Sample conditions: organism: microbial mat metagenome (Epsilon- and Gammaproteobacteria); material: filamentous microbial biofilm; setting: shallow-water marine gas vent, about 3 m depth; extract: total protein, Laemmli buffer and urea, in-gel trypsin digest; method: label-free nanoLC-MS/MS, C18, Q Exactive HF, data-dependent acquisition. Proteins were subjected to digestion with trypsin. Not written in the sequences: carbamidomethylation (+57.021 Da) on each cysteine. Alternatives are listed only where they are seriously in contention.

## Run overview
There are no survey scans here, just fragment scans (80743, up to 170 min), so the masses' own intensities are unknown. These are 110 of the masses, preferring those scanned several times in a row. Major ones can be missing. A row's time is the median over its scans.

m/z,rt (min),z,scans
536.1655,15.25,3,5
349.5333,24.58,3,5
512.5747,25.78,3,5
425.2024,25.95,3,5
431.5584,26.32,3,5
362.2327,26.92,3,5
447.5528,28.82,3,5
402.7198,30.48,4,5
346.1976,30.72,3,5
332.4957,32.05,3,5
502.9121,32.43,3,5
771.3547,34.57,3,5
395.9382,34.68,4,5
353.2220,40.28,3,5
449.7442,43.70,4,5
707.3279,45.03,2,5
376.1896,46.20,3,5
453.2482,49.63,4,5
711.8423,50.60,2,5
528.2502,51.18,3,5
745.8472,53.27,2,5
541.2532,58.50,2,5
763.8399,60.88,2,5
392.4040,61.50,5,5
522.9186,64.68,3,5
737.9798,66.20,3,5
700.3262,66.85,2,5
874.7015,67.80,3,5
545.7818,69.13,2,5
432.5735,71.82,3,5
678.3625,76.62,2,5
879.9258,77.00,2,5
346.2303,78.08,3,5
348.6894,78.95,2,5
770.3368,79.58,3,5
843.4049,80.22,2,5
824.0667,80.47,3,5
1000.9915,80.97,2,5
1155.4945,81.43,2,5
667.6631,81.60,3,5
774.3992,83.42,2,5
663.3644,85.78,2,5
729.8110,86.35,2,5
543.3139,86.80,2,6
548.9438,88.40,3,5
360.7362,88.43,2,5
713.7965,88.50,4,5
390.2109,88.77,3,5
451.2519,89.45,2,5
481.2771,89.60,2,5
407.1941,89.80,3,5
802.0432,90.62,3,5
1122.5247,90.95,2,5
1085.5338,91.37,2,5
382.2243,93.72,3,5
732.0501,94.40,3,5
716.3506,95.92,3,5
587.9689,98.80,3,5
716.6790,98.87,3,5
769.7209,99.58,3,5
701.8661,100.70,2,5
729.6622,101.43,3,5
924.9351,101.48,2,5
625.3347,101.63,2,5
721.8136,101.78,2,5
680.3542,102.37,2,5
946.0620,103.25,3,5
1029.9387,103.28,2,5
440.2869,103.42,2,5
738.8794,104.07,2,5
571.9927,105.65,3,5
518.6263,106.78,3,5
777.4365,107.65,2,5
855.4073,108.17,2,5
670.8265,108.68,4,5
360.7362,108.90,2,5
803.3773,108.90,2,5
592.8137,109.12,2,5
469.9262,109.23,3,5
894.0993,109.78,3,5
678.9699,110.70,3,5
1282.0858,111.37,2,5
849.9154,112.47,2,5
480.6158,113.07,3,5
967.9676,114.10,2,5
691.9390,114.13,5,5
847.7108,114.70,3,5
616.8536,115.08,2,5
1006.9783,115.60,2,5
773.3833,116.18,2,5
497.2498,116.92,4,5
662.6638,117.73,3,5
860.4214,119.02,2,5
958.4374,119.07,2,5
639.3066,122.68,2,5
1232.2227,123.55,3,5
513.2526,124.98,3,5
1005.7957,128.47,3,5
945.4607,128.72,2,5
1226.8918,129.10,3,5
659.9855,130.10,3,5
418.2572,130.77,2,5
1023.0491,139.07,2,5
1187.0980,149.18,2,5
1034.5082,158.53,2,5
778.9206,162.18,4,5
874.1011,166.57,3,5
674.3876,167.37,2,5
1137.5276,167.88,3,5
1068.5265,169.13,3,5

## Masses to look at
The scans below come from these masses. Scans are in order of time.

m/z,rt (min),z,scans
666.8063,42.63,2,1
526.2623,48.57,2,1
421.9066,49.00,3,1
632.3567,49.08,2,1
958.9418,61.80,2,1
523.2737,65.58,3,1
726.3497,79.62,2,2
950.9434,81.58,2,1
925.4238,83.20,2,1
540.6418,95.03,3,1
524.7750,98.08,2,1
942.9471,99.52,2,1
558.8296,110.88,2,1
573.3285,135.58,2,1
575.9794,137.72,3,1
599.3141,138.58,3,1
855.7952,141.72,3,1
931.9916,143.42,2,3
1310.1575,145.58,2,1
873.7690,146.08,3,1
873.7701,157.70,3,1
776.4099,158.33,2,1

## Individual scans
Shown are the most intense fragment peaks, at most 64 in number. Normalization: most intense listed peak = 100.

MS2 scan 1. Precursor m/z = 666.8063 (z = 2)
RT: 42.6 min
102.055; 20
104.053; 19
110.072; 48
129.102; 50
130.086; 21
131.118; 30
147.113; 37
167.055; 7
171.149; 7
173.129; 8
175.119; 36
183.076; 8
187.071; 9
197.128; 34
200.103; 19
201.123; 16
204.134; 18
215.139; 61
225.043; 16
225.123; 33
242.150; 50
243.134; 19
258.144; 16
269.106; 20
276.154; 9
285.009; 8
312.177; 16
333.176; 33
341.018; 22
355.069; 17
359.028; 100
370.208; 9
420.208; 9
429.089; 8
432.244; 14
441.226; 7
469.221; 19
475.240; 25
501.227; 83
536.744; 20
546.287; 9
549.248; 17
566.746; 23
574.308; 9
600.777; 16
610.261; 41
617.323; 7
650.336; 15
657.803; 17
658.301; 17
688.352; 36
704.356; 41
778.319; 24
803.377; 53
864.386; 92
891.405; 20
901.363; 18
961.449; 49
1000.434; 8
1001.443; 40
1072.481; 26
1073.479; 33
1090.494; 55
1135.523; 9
Best hit: LSMHCSANVGEK
Reliability: near certain, 99%
What each peak is:
  864.386 y_8
  501.227 y_9^2
  129.102 y_1-H2O
  110.072 immonium H
  610.261 y_11^2
  704.356 y_7
  1001.443 y_9
  147.113 y_1
  333.176 y_3
  566.746 y_10^2
  130.086 y_1-NH3
  102.055 immonium E
  104.053 immonium M
  469.221 b_4
  901.363 b_8
  658.301 precursor-H2O^2 13C
  657.803 precursor-H2O^2
  258.144 y_2-H2O
  201.123 b_2
  432.244 y_4
  276.154 y_2
  546.287 y_5
  1000.434 b_9
  173.129 a_2
  617.323 y_6
  441.226 a_4

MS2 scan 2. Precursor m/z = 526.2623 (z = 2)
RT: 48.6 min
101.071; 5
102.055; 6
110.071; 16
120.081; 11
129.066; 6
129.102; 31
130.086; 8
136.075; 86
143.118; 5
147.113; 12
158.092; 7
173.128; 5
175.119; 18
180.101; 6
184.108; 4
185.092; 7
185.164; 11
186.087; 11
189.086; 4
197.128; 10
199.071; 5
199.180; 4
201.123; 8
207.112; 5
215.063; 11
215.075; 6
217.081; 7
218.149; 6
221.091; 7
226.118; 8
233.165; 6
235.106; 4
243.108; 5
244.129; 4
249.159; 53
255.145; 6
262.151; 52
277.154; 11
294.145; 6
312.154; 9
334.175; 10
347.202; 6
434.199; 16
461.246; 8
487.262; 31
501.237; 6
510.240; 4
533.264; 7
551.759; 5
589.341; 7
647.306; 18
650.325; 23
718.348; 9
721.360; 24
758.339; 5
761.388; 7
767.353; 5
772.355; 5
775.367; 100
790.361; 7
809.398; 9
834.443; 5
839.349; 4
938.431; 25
Best hit: LYGANVGDSR
Reliability: near certain, 99%
What each peak is:
  775.367 y_8
  136.075 immonium Y
  249.159 a_2
  262.151 y_2
  938.431 y_9
  175.119 y_1
  647.306 y_6
  434.199 y_4
  277.154 b_2
  186.087 internal AN
  334.175 b_3
  718.348 y_7
  533.264 y_5
  158.092 y_1-NH3
  221.091 internal YG
  129.066 internal GA
  243.108 internal GAN
  772.355 b_8-H2O
  758.339 y_8-NH3
  101.071 internal GA-CO

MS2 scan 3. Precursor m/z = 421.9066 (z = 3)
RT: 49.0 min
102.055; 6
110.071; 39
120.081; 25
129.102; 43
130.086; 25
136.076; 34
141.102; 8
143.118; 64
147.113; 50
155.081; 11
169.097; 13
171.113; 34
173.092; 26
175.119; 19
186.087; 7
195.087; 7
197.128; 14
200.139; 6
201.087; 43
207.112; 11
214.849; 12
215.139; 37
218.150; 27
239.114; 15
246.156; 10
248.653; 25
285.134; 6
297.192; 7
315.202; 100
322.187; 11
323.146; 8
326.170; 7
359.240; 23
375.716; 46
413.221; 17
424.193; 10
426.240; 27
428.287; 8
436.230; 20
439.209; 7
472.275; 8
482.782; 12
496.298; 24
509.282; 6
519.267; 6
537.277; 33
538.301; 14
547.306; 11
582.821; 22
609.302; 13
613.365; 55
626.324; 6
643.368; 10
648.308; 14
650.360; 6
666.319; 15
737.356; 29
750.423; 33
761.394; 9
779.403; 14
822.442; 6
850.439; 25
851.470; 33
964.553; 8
Best hit: VAEITHGQIPAK
Reliability: near certain, 99%
What each peak is:
  315.202 y_3
  143.118 a_2
  613.365 y_6
  147.113 y_1
  375.716 y_7^2
  201.087 internal AE
  129.102 y_1-H2O
  110.071 immonium H
  215.139 internal IT
  171.113 b_2
  851.470 y_8
  750.423 y_7
  218.150 y_2
  426.240 y_8^2
  173.092 internal AE-CO
  130.086 y_1-NH3
  582.821 y_11^2
  436.230 internal HGQI
  239.114 internal TH
  538.301 y_10-H2O^2
  197.128 internal IT-H2O
  169.097 internal PA
  482.782 y_9^2
  322.187 y_9^3
  547.306 y_10^2
  424.193 internal THGQ
  141.102 internal PA-CO
  323.146 internal HGQ
  964.553 y_9
  428.287 y_4
  186.087 internal GQ
  297.192 y_3-H2O
  195.087 internal HG
  102.055 immonium E
  200.139 y_2-H2O

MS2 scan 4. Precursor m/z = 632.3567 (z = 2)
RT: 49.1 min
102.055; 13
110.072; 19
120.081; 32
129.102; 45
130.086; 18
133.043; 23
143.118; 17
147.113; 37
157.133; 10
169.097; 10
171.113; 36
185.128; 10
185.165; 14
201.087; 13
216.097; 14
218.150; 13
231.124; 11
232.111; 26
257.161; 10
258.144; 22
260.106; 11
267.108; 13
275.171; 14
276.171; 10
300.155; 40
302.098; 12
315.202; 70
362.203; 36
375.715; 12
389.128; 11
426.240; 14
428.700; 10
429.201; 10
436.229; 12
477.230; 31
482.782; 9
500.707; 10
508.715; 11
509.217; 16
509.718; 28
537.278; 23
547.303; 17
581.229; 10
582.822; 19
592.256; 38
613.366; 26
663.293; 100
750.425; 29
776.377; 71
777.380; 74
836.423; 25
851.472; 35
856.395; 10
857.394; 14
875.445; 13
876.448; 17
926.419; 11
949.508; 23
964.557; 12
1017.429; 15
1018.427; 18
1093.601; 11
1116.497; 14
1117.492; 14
Same neutral mass as scan 3, in a different charge state and at about the same time. Shared peaks include scan 3's y_7, y_7^2, y_8, y_8^2, y_9, y_9^2, y_10^2 and y_11^2.
Best hit: VAEITHGQIPAK
Reliability: near certain, 99%
What each peak is:
  315.202 y_3
  129.102 y_1-H2O
  300.155 b_3
  147.113 y_1
  171.113 b_2
  851.472 y_8
  750.425 y_7
  613.366 y_6
  836.423 b_8
  949.508 b_9
  110.072 immonium H
  582.822 y_11^2
  130.086 y_1-NH3
  143.118 a_2
  547.303 y_10^2
  426.240 y_8^2
  218.150 y_2
  102.055 immonium E
  375.715 y_7^2
  964.557 y_9
  436.229 internal HGQI
  1093.601 y_10
  482.782 y_9^2

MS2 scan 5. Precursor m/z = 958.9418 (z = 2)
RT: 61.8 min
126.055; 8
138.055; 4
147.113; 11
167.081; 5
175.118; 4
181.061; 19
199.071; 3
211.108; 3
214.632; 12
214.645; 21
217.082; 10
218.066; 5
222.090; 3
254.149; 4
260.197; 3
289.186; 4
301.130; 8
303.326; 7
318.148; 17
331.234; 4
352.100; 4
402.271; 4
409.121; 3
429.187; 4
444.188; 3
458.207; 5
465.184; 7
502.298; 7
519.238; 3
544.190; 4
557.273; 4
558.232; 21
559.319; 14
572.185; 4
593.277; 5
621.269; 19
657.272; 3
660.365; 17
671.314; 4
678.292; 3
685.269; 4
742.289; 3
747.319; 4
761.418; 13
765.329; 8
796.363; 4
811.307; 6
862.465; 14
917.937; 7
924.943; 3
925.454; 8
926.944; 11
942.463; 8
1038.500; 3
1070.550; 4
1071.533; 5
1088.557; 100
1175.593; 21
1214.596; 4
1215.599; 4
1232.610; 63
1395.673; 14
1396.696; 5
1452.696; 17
Best hit: IGM[Oxidation]M[Oxidation]GYGSPETTTGGNALK
Reliability: near certain, 99%
What each peak is:
  1088.557 y_11
  1232.610 y_13
  1175.593 y_12
  621.269 b_6-CH4SO
  660.365 y_7
  1452.696 y_15
  318.148 b_3
  1395.673 y_14
  559.319 y_6
  862.465 y_9
  761.418 y_8
  147.113 y_1
  926.944 precursor-CH4SO^2
  765.329 b_8-CH4SO
  502.298 y_5
  465.184 b_4
  811.307 b_8-H2O
  458.207 b_5-CH4SO
  1071.533 y_11-NH3
  352.100 internal GM[Oxidation]M[Oxidation]
  1215.599 y_13-H2O 13C
  685.269 b_6
  1214.596 y_13-H2O
  1070.550 y_11-H2O
  254.149 b_3-CH4SO
  331.234 y_3
  678.292 b_7-CH4SO
  260.197 y_2
  409.121 internal GM[Oxidation]M[Oxidation]G
  742.289 b_7
  657.272 a_6

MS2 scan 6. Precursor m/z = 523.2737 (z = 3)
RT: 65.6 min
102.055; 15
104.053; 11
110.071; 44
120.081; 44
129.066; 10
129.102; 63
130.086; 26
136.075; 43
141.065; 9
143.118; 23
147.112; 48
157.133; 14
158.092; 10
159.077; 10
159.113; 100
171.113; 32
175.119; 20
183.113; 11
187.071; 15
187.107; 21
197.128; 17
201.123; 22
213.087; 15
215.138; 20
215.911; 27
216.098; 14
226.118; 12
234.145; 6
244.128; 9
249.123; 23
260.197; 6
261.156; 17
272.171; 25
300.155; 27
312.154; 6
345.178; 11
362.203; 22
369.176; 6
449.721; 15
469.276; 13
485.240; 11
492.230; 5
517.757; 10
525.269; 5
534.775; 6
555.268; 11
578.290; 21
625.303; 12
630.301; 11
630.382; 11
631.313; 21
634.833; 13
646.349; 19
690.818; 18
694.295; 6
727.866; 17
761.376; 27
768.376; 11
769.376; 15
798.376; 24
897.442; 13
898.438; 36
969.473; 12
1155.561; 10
Best hit: LGEISVAHN[Deamidated]GNLTNK
Reliability: near certain, 98%
What each peak is:
  129.102 y_1-H2O
  147.112 y_1
  110.071 immonium H
  898.438 y_8
  171.113 b_2
  300.155 b_3
  761.376 y_7
  130.086 y_1-NH3
  143.118 a_2
  362.203 y_3
  578.290 y_11^2
  646.349 y_6
  727.866 y_14^2
  261.156 y_2
  449.721 y_8^2
  102.055 immonium E
  634.833 y_12^2
  969.473 y_9
  345.178 y_3-NH3
  485.240 y_9^2
  244.128 y_2-NH3
  534.775 y_10^2

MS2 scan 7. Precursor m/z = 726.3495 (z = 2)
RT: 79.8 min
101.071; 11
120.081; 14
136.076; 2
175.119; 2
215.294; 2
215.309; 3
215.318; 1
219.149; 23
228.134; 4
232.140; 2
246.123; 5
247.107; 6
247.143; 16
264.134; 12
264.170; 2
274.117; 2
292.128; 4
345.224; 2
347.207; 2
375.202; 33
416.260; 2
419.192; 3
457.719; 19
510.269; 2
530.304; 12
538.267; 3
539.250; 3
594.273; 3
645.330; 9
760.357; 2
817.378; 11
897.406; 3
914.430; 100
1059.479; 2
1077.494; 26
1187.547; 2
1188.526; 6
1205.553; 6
Best hit: FVQYPGDDNALGR
Reliability: near certain, 99%
What each peak is:
  914.430 y_9
  375.202 b_3
  1077.494 y_10
  219.149 a_2
  457.719 y_9^2
  247.143 b_2
  120.081 immonium F
  264.134 internal QY-CO
  530.304 y_5
  817.378 y_8
  101.071 immonium Q
  645.330 y_6
  1188.526 y_11-NH3
  1205.553 y_11
  292.128 internal QY
  228.134 internal VQ
  539.250 y_10^2
  594.273 y_11-H2O^2
  538.267 b_4
  897.406 y_9-NH3
  232.140 y_2
  760.357 y_7
  175.119 y_1
  136.076 immonium Y
  416.260 y_4
  347.207 a_3
  345.224 y_3
  1059.479 y_10-H2O
  1187.547 y_11-H2O
  510.269 a_4

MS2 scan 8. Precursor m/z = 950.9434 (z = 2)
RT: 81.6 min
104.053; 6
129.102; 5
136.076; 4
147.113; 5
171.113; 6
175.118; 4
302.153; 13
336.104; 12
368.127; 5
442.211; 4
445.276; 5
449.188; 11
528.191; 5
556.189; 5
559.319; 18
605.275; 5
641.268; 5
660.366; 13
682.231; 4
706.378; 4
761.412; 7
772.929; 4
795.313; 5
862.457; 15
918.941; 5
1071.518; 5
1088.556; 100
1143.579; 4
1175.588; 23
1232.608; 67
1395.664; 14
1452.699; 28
Against scan 5, this peptide measures about 16.00 Da lighter. Recurring here: scan 5's y_7, y_8, y_9, y_11, y_12, y_13, y_14 and y_15. Shifted by that mass: scan 5's b_3 to 302.153, b_4 to 449.188.
Best hit: IGMM[Oxidation]GYGSPETTTGGNALK
Reliability: very likely, 95%
What each peak is:
  1088.556 y_11
  1232.608 y_13
  1452.699 y_15
  1175.588 y_12
  559.319 y_6
  862.457 y_9
  1395.664 y_14
  302.153 b_3
  660.366 y_7
  336.104 internal GMM[Oxidation]
  449.188 b_4
  761.412 y_8
  104.053 immonium M
  171.113 b_2
  368.127 internal M[Oxidation]GY
  918.941 precursor-CH4SO^2
  445.276 y_4
  147.113 y_1
  129.102 y_1-H2O
  605.275 b_6-CH4SO
  795.313 b_8-H2O
  136.076 immonium Y
  442.211 b_5-CH4SO

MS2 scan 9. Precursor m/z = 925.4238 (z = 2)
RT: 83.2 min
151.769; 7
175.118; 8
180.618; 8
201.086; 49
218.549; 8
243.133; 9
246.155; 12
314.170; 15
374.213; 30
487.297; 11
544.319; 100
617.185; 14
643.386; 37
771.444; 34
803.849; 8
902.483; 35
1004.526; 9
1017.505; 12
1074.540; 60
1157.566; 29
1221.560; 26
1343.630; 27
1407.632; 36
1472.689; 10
Best hit: AEIEGEM[Oxidation]GDMQVGLQAR
Reliability: near certain, 99%
What each peak is:
  544.319 y_5
  1074.540 y_10
  201.086 b_2
  643.386 y_6
  1407.632 y_13
  902.483 y_8
  771.444 y_7
  374.213 y_3
  1157.566 y_11-CH4SO
  1343.630 y_13-CH4SO
  1221.560 y_11
  314.170 b_3
  1017.505 y_9
  246.155 y_2
  487.297 y_4
  243.133 internal EI
  175.118 y_1

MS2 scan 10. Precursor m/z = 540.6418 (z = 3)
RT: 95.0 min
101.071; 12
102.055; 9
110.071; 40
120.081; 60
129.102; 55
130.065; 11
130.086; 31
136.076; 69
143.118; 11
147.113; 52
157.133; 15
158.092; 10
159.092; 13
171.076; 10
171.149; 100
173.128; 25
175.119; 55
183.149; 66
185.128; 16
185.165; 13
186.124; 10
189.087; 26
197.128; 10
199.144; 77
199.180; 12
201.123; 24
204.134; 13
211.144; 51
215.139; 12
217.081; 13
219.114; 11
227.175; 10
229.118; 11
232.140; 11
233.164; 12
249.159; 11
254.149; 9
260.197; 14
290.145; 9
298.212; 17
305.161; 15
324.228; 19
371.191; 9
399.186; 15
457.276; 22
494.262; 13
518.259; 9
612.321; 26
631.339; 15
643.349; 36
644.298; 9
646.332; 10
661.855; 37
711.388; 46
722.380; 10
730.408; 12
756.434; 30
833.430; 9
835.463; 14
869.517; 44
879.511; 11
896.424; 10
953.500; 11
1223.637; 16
Best hit: unassigned

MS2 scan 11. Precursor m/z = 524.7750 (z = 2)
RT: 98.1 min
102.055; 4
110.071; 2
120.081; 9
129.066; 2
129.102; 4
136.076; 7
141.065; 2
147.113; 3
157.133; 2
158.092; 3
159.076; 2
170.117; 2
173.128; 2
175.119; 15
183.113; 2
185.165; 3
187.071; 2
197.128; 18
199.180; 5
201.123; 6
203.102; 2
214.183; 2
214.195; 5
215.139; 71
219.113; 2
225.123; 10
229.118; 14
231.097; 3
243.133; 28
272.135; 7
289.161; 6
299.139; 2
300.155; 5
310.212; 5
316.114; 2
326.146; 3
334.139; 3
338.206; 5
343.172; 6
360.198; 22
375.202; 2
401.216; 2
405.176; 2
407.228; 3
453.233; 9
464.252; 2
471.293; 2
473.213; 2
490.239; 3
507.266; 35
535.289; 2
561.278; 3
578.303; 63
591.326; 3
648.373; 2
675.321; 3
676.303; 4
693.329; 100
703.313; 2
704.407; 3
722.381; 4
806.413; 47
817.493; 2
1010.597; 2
Best hit: ELIDAFANR
Reliability: near certain, 99%
What each peak is:
  693.329 y_6
  215.139 a_2
  578.303 y_5
  806.413 y_7
  507.266 y_4
  243.133 b_2
  360.198 y_3
  175.119 y_1
  229.118 internal ID
  225.123 b_2-H2O
  453.233 b_4-H2O
  120.081 immonium F
  272.135 y_2-NH3
  201.123 internal ID-CO
  289.161 y_2
  343.172 y_3-NH3
  338.206 b_3-H2O
  300.155 internal IDA
  676.303 y_6-NH3
  102.055 a_1
  675.321 y_6-H2O
  561.278 y_5-NH3
  490.239 y_4-NH3
  334.139 internal DAF
  158.092 y_1-NH3
  219.113 internal AF
  187.071 internal DA
  405.176 internal DAFA
  159.076 internal DA-CO

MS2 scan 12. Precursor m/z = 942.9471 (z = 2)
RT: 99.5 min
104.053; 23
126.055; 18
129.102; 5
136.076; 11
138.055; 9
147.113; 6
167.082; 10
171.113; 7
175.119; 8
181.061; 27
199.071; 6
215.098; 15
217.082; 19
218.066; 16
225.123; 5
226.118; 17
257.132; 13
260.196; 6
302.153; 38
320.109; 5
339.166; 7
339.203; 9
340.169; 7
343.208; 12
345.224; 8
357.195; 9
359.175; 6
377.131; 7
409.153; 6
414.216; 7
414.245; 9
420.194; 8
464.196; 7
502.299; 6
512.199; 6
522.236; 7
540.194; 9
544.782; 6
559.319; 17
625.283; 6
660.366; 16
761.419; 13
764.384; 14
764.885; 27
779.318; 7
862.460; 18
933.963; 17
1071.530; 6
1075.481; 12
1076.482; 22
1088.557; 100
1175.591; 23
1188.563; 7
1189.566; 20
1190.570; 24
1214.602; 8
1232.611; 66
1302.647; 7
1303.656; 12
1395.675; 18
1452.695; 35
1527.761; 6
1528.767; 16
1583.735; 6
Compared with scan 8, this peptide measures about 15.99 Da lighter. Recurring here: that scan's y_7, y_8, y_9, y_11, y_12, y_13, y_14 and y_15.
Best hit: IGMMGYGSPETTTGGNALK
Reliability: near certain, 99%
What each peak is:
  1088.557 y_11
  1232.611 y_13
  302.153 b_3
  1452.695 y_15
  1175.591 y_12
  104.053 immonium M
  862.460 y_9
  1395.675 y_14
  559.319 y_6
  660.366 y_7
  761.419 y_8
  136.076 immonium Y
  1214.602 y_13-H2O
  779.318 b_8-H2O
  377.131 internal GMMG
  171.113 b_2
  409.153 internal MGYG
  260.196 y_2
  502.299 y_5
  147.113 y_1
  1583.735 y_16
  1071.530 y_11-NH3
  544.782 y_11^2
  129.102 y_1-H2O
  320.109 internal GMM

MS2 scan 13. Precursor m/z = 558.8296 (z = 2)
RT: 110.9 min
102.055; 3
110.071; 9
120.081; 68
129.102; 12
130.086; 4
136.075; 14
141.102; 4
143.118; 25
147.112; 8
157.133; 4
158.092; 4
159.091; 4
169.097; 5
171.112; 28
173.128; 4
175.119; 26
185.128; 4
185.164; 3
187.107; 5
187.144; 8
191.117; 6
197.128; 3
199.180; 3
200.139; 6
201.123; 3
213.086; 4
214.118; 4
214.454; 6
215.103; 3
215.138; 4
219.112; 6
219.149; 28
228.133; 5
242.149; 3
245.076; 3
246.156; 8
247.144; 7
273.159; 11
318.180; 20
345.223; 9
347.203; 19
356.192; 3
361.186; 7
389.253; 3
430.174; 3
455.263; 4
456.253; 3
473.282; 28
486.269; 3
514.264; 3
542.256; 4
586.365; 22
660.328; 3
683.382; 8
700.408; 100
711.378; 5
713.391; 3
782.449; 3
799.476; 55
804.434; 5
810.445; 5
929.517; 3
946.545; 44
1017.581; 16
Best hit: VAFLNVQVAR
Reliability: near certain, 98%
What each peak is:
  120.081 immonium F
  799.476 y_7
  946.545 y_8
  171.112 b_2
  473.282 y_4
  175.119 y_1
  143.118 a_2
  318.180 b_3
  1017.581 y_9
  345.223 y_3
  246.156 y_2
  191.117 internal AF-CO
  200.139 internal LN-CO
  219.112 internal AF
  228.133 internal LN
  158.092 y_1-NH3
  214.118 internal NV
  455.263 internal LNVQ
  456.253 y_4-NH3
  929.517 y_8-NH3
  782.449 y_7-NH3

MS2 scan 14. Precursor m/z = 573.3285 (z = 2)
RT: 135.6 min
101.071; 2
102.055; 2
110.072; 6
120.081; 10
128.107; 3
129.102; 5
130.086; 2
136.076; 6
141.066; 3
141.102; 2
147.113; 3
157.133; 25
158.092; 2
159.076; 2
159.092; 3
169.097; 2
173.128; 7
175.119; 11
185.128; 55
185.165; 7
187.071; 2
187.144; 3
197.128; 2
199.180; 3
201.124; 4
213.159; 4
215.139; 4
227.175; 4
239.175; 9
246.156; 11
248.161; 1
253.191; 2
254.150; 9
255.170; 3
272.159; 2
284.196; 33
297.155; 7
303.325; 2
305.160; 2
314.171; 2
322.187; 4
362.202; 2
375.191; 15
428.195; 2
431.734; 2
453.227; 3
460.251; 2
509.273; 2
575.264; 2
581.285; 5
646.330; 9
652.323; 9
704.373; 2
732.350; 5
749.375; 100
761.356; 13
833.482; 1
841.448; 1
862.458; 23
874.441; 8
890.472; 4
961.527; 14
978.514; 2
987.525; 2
Best hit: ALVLPAQMFR
Reliability: near certain, 99%
What each peak is:
  749.375 y_6
  185.128 b_2
  284.196 b_3
  157.133 a_2
  862.458 y_7
  375.191 y_6^2
  961.527 y_8
  175.119 y_1
  120.081 immonium F
  652.323 y_5
  185.165 internal LV-CO
  297.155 internal PAQ
  581.285 y_4
  732.350 y_6-NH3
  322.187 y_2
  213.159 internal LV
  453.227 y_3
  169.097 internal PA
  158.092 y_1-NH3
  428.195 internal PAQM
  141.102 internal PA-CO
  101.071 immonium Q
  575.264 internal PAQMF
  305.160 y_2-NH3
  431.734 y_7^2

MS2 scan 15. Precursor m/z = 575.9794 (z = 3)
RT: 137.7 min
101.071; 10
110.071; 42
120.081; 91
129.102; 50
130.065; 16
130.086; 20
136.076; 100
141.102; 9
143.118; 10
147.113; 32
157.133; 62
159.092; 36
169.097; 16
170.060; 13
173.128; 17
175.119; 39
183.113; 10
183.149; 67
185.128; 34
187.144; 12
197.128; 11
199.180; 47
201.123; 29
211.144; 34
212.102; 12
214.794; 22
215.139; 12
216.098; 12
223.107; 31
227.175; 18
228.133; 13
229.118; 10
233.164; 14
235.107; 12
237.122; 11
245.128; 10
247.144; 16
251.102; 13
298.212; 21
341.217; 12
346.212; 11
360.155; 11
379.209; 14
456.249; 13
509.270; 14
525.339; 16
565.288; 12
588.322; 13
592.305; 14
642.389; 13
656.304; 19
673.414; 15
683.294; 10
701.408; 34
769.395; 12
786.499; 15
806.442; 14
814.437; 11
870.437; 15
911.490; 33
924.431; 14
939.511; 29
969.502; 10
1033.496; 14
Best hit: AIILNPAYTLM[Oxidation]FQSK
Reliability: near certain, 99%
What each peak is:
  136.076 immonium Y
  120.081 immonium F
  157.133 a_2
  129.102 y_1-H2O
  185.128 b_2
  147.113 y_1
  298.212 b_3
  130.086 y_1-NH3
  656.304 y_5
  525.339 b_5
  870.437 y_7
  509.270 y_4
  1033.496 y_8
  592.305 y_5-CH4SO
  806.442 y_7-CH4SO
  769.395 y_6
  341.217 internal ILN
  101.071 immonium Q
  969.502 y_8-CH4SO

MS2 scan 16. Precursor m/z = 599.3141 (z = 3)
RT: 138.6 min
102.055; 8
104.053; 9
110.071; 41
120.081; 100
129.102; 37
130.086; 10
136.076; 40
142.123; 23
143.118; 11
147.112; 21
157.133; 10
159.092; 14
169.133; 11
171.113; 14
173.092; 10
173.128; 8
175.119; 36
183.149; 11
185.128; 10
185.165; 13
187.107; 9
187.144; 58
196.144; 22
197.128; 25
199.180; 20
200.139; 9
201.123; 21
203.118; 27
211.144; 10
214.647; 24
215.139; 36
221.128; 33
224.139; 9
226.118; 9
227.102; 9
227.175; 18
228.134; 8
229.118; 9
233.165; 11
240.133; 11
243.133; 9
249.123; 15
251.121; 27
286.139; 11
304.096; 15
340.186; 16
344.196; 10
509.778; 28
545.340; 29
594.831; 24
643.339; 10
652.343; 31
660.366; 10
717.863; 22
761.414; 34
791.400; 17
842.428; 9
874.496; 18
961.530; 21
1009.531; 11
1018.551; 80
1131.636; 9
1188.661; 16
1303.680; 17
Best hit: ITFMDGLGSLTDKIER
Reliability: near certain, 99%
What each peak is:
  120.081 immonium F
  1018.551 y_9
  187.144 a_2
  175.119 y_1
  215.139 b_2
  761.414 y_6
  221.128 internal TF-CO
  652.343 y_12^2
  545.340 y_4
  509.778 y_9^2
  197.128 b_2-H2O
  594.831 y_11^2
  717.863 y_13^2
  961.530 y_8
  201.123 internal SL
  874.496 y_7
  791.400 y_14^2
  1303.680 y_12
  1188.661 y_11
  304.096 internal MDG
  249.123 internal TF
  171.113 internal GL
  286.139 internal DGL
  143.118 internal GL-CO
  660.366 y_5
  643.339 y_5-NH3
  344.196 b_3-H2O
  243.133 internal IE
  1131.636 y_10
  104.053 immonium M
  228.134 internal GLG
  173.128 internal SL-CO
  102.055 immonium E

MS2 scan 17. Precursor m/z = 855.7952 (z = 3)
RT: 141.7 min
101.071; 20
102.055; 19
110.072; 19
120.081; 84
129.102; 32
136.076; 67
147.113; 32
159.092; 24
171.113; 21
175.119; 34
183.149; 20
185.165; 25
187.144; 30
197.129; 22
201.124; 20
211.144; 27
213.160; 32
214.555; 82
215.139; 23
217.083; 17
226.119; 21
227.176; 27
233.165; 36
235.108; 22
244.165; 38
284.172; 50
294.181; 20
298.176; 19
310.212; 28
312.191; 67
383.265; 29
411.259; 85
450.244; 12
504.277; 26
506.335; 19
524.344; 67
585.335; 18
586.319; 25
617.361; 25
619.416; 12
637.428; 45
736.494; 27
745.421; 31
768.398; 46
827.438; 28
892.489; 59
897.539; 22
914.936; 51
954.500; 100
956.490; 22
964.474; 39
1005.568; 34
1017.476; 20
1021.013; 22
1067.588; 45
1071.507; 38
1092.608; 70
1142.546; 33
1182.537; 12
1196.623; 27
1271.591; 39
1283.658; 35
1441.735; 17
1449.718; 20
Best hit: TPLVILVN[Deamidated]GGSASASEIVSGALQDHK with an M+1 precursor
Reliability: very likely, 90%
What each peak is:
  954.500 y_9
  411.259 b_4
  312.191 b_3
  524.344 b_5
  914.936 y_19^2
  284.172 y_2
  768.398 y_7
  637.428 b_6
  1067.588 y_10
  964.474 y_20^2
  1283.658 y_12
  129.102 y_1-H2O
  147.113 y_1
  383.265 a_4
  310.212 internal PLV
  736.494 b_7
  1196.623 y_11
  1021.013 y_21^2
  171.113 a_2
  101.071 immonium Q
  294.181 b_3-H2O
  102.055 immonium E
  506.335 b_5-H2O
  110.072 immonium H
  1441.735 y_14
  619.416 b_6-H2O

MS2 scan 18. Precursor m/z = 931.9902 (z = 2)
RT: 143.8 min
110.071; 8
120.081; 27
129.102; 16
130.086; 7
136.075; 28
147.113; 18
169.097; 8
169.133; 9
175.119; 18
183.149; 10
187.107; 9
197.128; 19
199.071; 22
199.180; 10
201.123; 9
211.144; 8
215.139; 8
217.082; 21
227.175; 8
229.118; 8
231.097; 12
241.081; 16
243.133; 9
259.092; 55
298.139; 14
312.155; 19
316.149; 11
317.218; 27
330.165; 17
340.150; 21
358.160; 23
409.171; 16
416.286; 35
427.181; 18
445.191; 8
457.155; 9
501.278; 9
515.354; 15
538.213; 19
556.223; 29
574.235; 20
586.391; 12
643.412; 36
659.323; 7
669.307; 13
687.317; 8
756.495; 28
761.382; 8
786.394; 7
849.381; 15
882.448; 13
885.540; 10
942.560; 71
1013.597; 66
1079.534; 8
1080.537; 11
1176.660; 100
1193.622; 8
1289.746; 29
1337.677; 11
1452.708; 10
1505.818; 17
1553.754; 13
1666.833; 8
Best hit: EEVSEIYAGEIGAVVGLK
Reliability: near certain, 99%
What each peak is:
  1176.660 y_12
  942.560 y_10
  1013.597 y_11
  259.092 b_2
  643.412 y_7
  416.286 y_4
  556.223 b_5-H2O
  1289.746 y_13
  136.075 immonium Y
  756.495 y_8
  317.218 y_3
  358.160 b_3
  199.071 internal SE-H2O
  340.150 b_3-H2O
  217.082 internal SE
  574.235 b_5
  427.181 b_4-H2O
  147.113 y_1
  1505.818 y_15
  330.165 a_3
  241.081 b_2-H2O
  129.102 y_1-H2O
  515.354 y_5
  298.139 internal EVS-H2O
  669.307 b_6-H2O
  231.097 a_2
  586.391 y_6
  316.149 internal EVS
  885.540 y_9
  187.107 internal VS
  243.133 internal EI
  201.123 internal EV-CO
  169.097 internal VS-H2O
  215.139 internal EI-CO
  687.317 b_6
  445.191 b_4
  229.118 internal EV
  130.086 y_1-NH3
  659.323 a_6

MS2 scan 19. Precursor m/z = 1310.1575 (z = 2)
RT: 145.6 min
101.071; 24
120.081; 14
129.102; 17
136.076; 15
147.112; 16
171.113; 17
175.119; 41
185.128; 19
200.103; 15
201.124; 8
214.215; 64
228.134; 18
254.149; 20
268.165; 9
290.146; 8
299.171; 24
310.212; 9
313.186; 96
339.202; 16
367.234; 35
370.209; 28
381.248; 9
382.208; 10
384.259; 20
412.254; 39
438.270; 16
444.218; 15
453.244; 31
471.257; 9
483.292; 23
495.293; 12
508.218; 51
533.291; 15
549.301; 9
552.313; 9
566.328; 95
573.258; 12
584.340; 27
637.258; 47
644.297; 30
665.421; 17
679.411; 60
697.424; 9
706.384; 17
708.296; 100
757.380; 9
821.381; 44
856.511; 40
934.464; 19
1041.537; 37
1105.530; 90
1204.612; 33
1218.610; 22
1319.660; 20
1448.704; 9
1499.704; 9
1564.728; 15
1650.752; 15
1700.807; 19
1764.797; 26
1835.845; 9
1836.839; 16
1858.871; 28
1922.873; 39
Best hit: IAQVATISANSDETIGNLIAEAM[Oxidation]DR
Reliability: very likely, 90%
What each peak is:
  708.296 y_6
  313.186 b_3
  566.328 b_6-H2O
  1105.530 y_10
  679.411 b_7-H2O
  508.218 y_4
  637.258 y_5
  821.381 y_7
  175.119 y_1
  412.254 b_4
  1922.873 y_18
  1041.537 y_10-CH4SO
  644.297 y_6-CH4SO
  1858.871 y_18-CH4SO
  370.209 internal AQVA
  584.340 b_6
  1764.797 y_16
  299.171 internal AQV
  101.071 immonium Q
  483.292 b_5
  1218.610 y_11
  1319.660 y_12
  384.259 a_4
  185.128 b_2
  1700.807 y_16-CH4SO
  934.464 y_8
  228.134 internal QV
  171.113 internal VA
  1836.839 y_17 13C
  200.103 internal AQ
  444.218 y_4-CH4SO
  1650.752 y_15
  573.258 y_5-CH4SO
  757.380 y_7-CH4SO
  1448.704 y_13
  1835.845 y_17
  697.424 b_7
  290.146 y_2
  201.124 internal IS

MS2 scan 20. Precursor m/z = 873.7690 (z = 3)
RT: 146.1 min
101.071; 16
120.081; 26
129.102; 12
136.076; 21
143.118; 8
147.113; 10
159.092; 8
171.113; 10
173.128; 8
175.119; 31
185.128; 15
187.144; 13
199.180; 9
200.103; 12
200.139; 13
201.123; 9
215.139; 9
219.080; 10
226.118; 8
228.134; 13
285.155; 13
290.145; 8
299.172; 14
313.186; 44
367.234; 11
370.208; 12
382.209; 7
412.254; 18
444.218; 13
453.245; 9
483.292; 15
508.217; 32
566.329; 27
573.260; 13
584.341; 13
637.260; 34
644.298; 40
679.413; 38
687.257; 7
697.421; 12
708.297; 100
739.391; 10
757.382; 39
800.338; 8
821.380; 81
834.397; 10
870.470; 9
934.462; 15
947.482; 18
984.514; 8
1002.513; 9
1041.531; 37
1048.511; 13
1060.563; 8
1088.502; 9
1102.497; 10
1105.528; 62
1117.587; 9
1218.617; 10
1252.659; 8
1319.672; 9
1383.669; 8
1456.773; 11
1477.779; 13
The same neutral mass as scan 19, in a different charge state. The peaks in common include that scan's y_4, y_5, y_6, y_7, y_8, y_10, y_11 and y_12.
Best hit: IAQVATISANSDETIGNLIAEAM[Oxidation]DR
Reliability: near certain, 99%
What each peak is:
  708.297 y_6
  821.380 y_7
  1105.528 y_10
  313.186 b_3
  644.298 y_6-CH4SO
  757.382 y_7-CH4SO
  679.413 b_7-H2O
  1041.531 y_10-CH4SO
  637.260 y_5
  508.217 y_4
  175.119 y_1
  566.329 b_6-H2O
  412.254 b_4
  101.071 immonium Q
  483.292 b_5
  185.128 b_2
  934.462 y_8
  299.172 internal AQV
  584.341 b_6
  573.260 y_5-CH4SO
  200.139 internal QV-CO
  1048.511 y_9
  444.218 y_4-CH4SO
  187.144 internal TI-CO
  285.155 internal IGN
  228.134 internal QV
  370.208 internal AQVA
  200.103 internal AQ
  697.421 b_7
  171.113 internal VA
  219.080 internal AM[Oxidation]
  1218.617 y_11
  201.123 internal IS
  215.139 internal TI
  1088.502 y_10-NH3
  1319.672 y_12
  870.470 y_8-CH4SO
  984.514 y_9-CH4SO
  1383.669 b_14-H2O
  290.145 y_2
  143.118 internal VA-CO
  173.128 internal IS-CO

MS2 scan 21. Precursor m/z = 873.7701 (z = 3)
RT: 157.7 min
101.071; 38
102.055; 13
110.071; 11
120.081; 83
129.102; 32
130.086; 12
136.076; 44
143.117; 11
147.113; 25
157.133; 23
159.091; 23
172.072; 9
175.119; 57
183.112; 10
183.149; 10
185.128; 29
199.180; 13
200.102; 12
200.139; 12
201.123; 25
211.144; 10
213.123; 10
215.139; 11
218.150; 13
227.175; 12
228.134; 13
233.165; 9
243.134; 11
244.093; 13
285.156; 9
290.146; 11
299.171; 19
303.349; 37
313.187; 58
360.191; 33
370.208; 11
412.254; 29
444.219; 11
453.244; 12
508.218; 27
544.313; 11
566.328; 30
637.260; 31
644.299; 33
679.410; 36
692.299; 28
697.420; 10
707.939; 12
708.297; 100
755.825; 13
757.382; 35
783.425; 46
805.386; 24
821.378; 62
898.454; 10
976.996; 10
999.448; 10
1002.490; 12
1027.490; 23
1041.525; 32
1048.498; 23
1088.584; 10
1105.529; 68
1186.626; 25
The same precursor as scan 20, but 12 min later. Recurring here: that scan's y_1, y_2, y_4, y_5, y_6, y_7, y_9 and y_10.
Best hit: IAQVATISANSDETIGNLIAEAM[Oxidation]DR
Reliability: near certain, 99%
What each peak is:
  708.297 y_6
  1105.529 y_10
  821.378 y_7
  313.187 b_3
  175.119 y_1
  101.071 immonium Q
  679.410 b_7-H2O
  757.382 y_7-CH4SO
  644.299 y_6-CH4SO
  1041.525 y_10-CH4SO
  637.260 y_5
  566.328 b_6-H2O
  185.128 b_2
  412.254 b_4
  508.218 y_4
  1048.498 y_9
  157.133 a_2
  299.171 internal AQV
  102.055 immonium E
  370.208 internal AQVA
  290.146 y_2
  444.219 y_4-CH4SO
  697.420 b_7
  285.156 internal IGN

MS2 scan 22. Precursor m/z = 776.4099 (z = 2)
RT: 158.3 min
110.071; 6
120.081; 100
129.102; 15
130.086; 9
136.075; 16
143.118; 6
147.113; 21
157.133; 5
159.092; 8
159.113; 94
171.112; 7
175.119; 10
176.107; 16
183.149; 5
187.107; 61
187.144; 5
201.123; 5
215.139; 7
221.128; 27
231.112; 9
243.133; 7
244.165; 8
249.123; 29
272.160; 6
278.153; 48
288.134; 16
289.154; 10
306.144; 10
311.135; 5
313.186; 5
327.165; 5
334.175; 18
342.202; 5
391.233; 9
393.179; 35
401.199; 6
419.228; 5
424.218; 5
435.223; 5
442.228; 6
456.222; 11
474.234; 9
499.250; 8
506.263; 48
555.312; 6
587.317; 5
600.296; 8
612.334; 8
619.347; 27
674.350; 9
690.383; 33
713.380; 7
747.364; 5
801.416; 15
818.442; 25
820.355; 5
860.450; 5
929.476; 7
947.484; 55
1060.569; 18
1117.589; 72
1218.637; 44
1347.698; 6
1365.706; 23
Best hit: SVFTGLEQAILDMK
Reliability: very likely, 90%
What each peak is:
  120.081 immonium F
  159.113 a_2
  1117.589 y_10
  187.107 b_2
  947.484 y_8
  506.263 y_4
  278.153 y_2
  1218.637 y_11
  393.179 y_3
  690.383 y_6
  249.123 internal FT
  619.347 y_5
  221.128 internal FT-CO
  818.442 y_7
  1365.706 y_12
  147.113 y_1
  334.175 b_3
  1060.569 y_9
  288.134 internal FTG-H2O
  129.102 y_1-H2O
  801.416 y_7-NH3
  306.144 internal FTG
  474.234 b_5-H2O
  130.086 y_1-NH3
  231.112 internal FT-H2O
  674.350 y_12-H2O^2
  243.133 internal LE
  929.476 y_8-H2O
  171.112 internal GL
  215.139 internal LE-CO
  442.228 internal LEQA
  272.160 internal TGL
  143.118 internal GL-CO
  1347.698 y_12-H2O
  401.199 internal TGLE
  587.317 b_6-H2O
  435.223 b_4
  419.228 internal FTGL
  313.186 internal QAI
  342.202 internal ILD

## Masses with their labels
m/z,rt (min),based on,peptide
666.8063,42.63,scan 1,LSMHCSANVGEK
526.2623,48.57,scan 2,LYGANVGDSR
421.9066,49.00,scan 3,VAEITHGQIPAK
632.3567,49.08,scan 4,VAEITHGQIPAK
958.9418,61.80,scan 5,IGM[Oxidation]M[Oxidation]GYGSPETTTGGNALK
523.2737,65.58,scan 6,LGEISVAHN[Deamidated]GNLTNK
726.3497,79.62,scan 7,FVQYPGDDNALGR
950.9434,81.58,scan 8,IGMM[Oxidation]GYGSPETTTGGNALK
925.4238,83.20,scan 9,AEIEGEM[Oxidation]GDMQVGLQAR
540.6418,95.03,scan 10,unknown
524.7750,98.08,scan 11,ELIDAFANR
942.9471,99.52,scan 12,IGMMGYGSPETTTGGNALK
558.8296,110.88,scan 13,VAFLNVQVAR
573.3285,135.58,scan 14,ALVLPAQMFR
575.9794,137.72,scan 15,AIILNPAYTLM[Oxidation]FQSK
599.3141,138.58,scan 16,ITFMDGLGSLTDKIER
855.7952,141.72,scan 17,TPLVILVN[Deamidated]GGSASASEIVSGALQDHK with an M+1 precursor
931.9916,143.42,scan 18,EEVSEIYAGEIGAVVGLK
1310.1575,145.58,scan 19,IAQVATISANSDETIGNLIAEAM[Oxidation]DR
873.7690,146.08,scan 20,IAQVATISANSDETIGNLIAEAM[Oxidation]DR
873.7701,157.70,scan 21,IAQVATISANSDETIGNLIAEAM[Oxidation]DR
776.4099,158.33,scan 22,SVFTGLEQAILDMK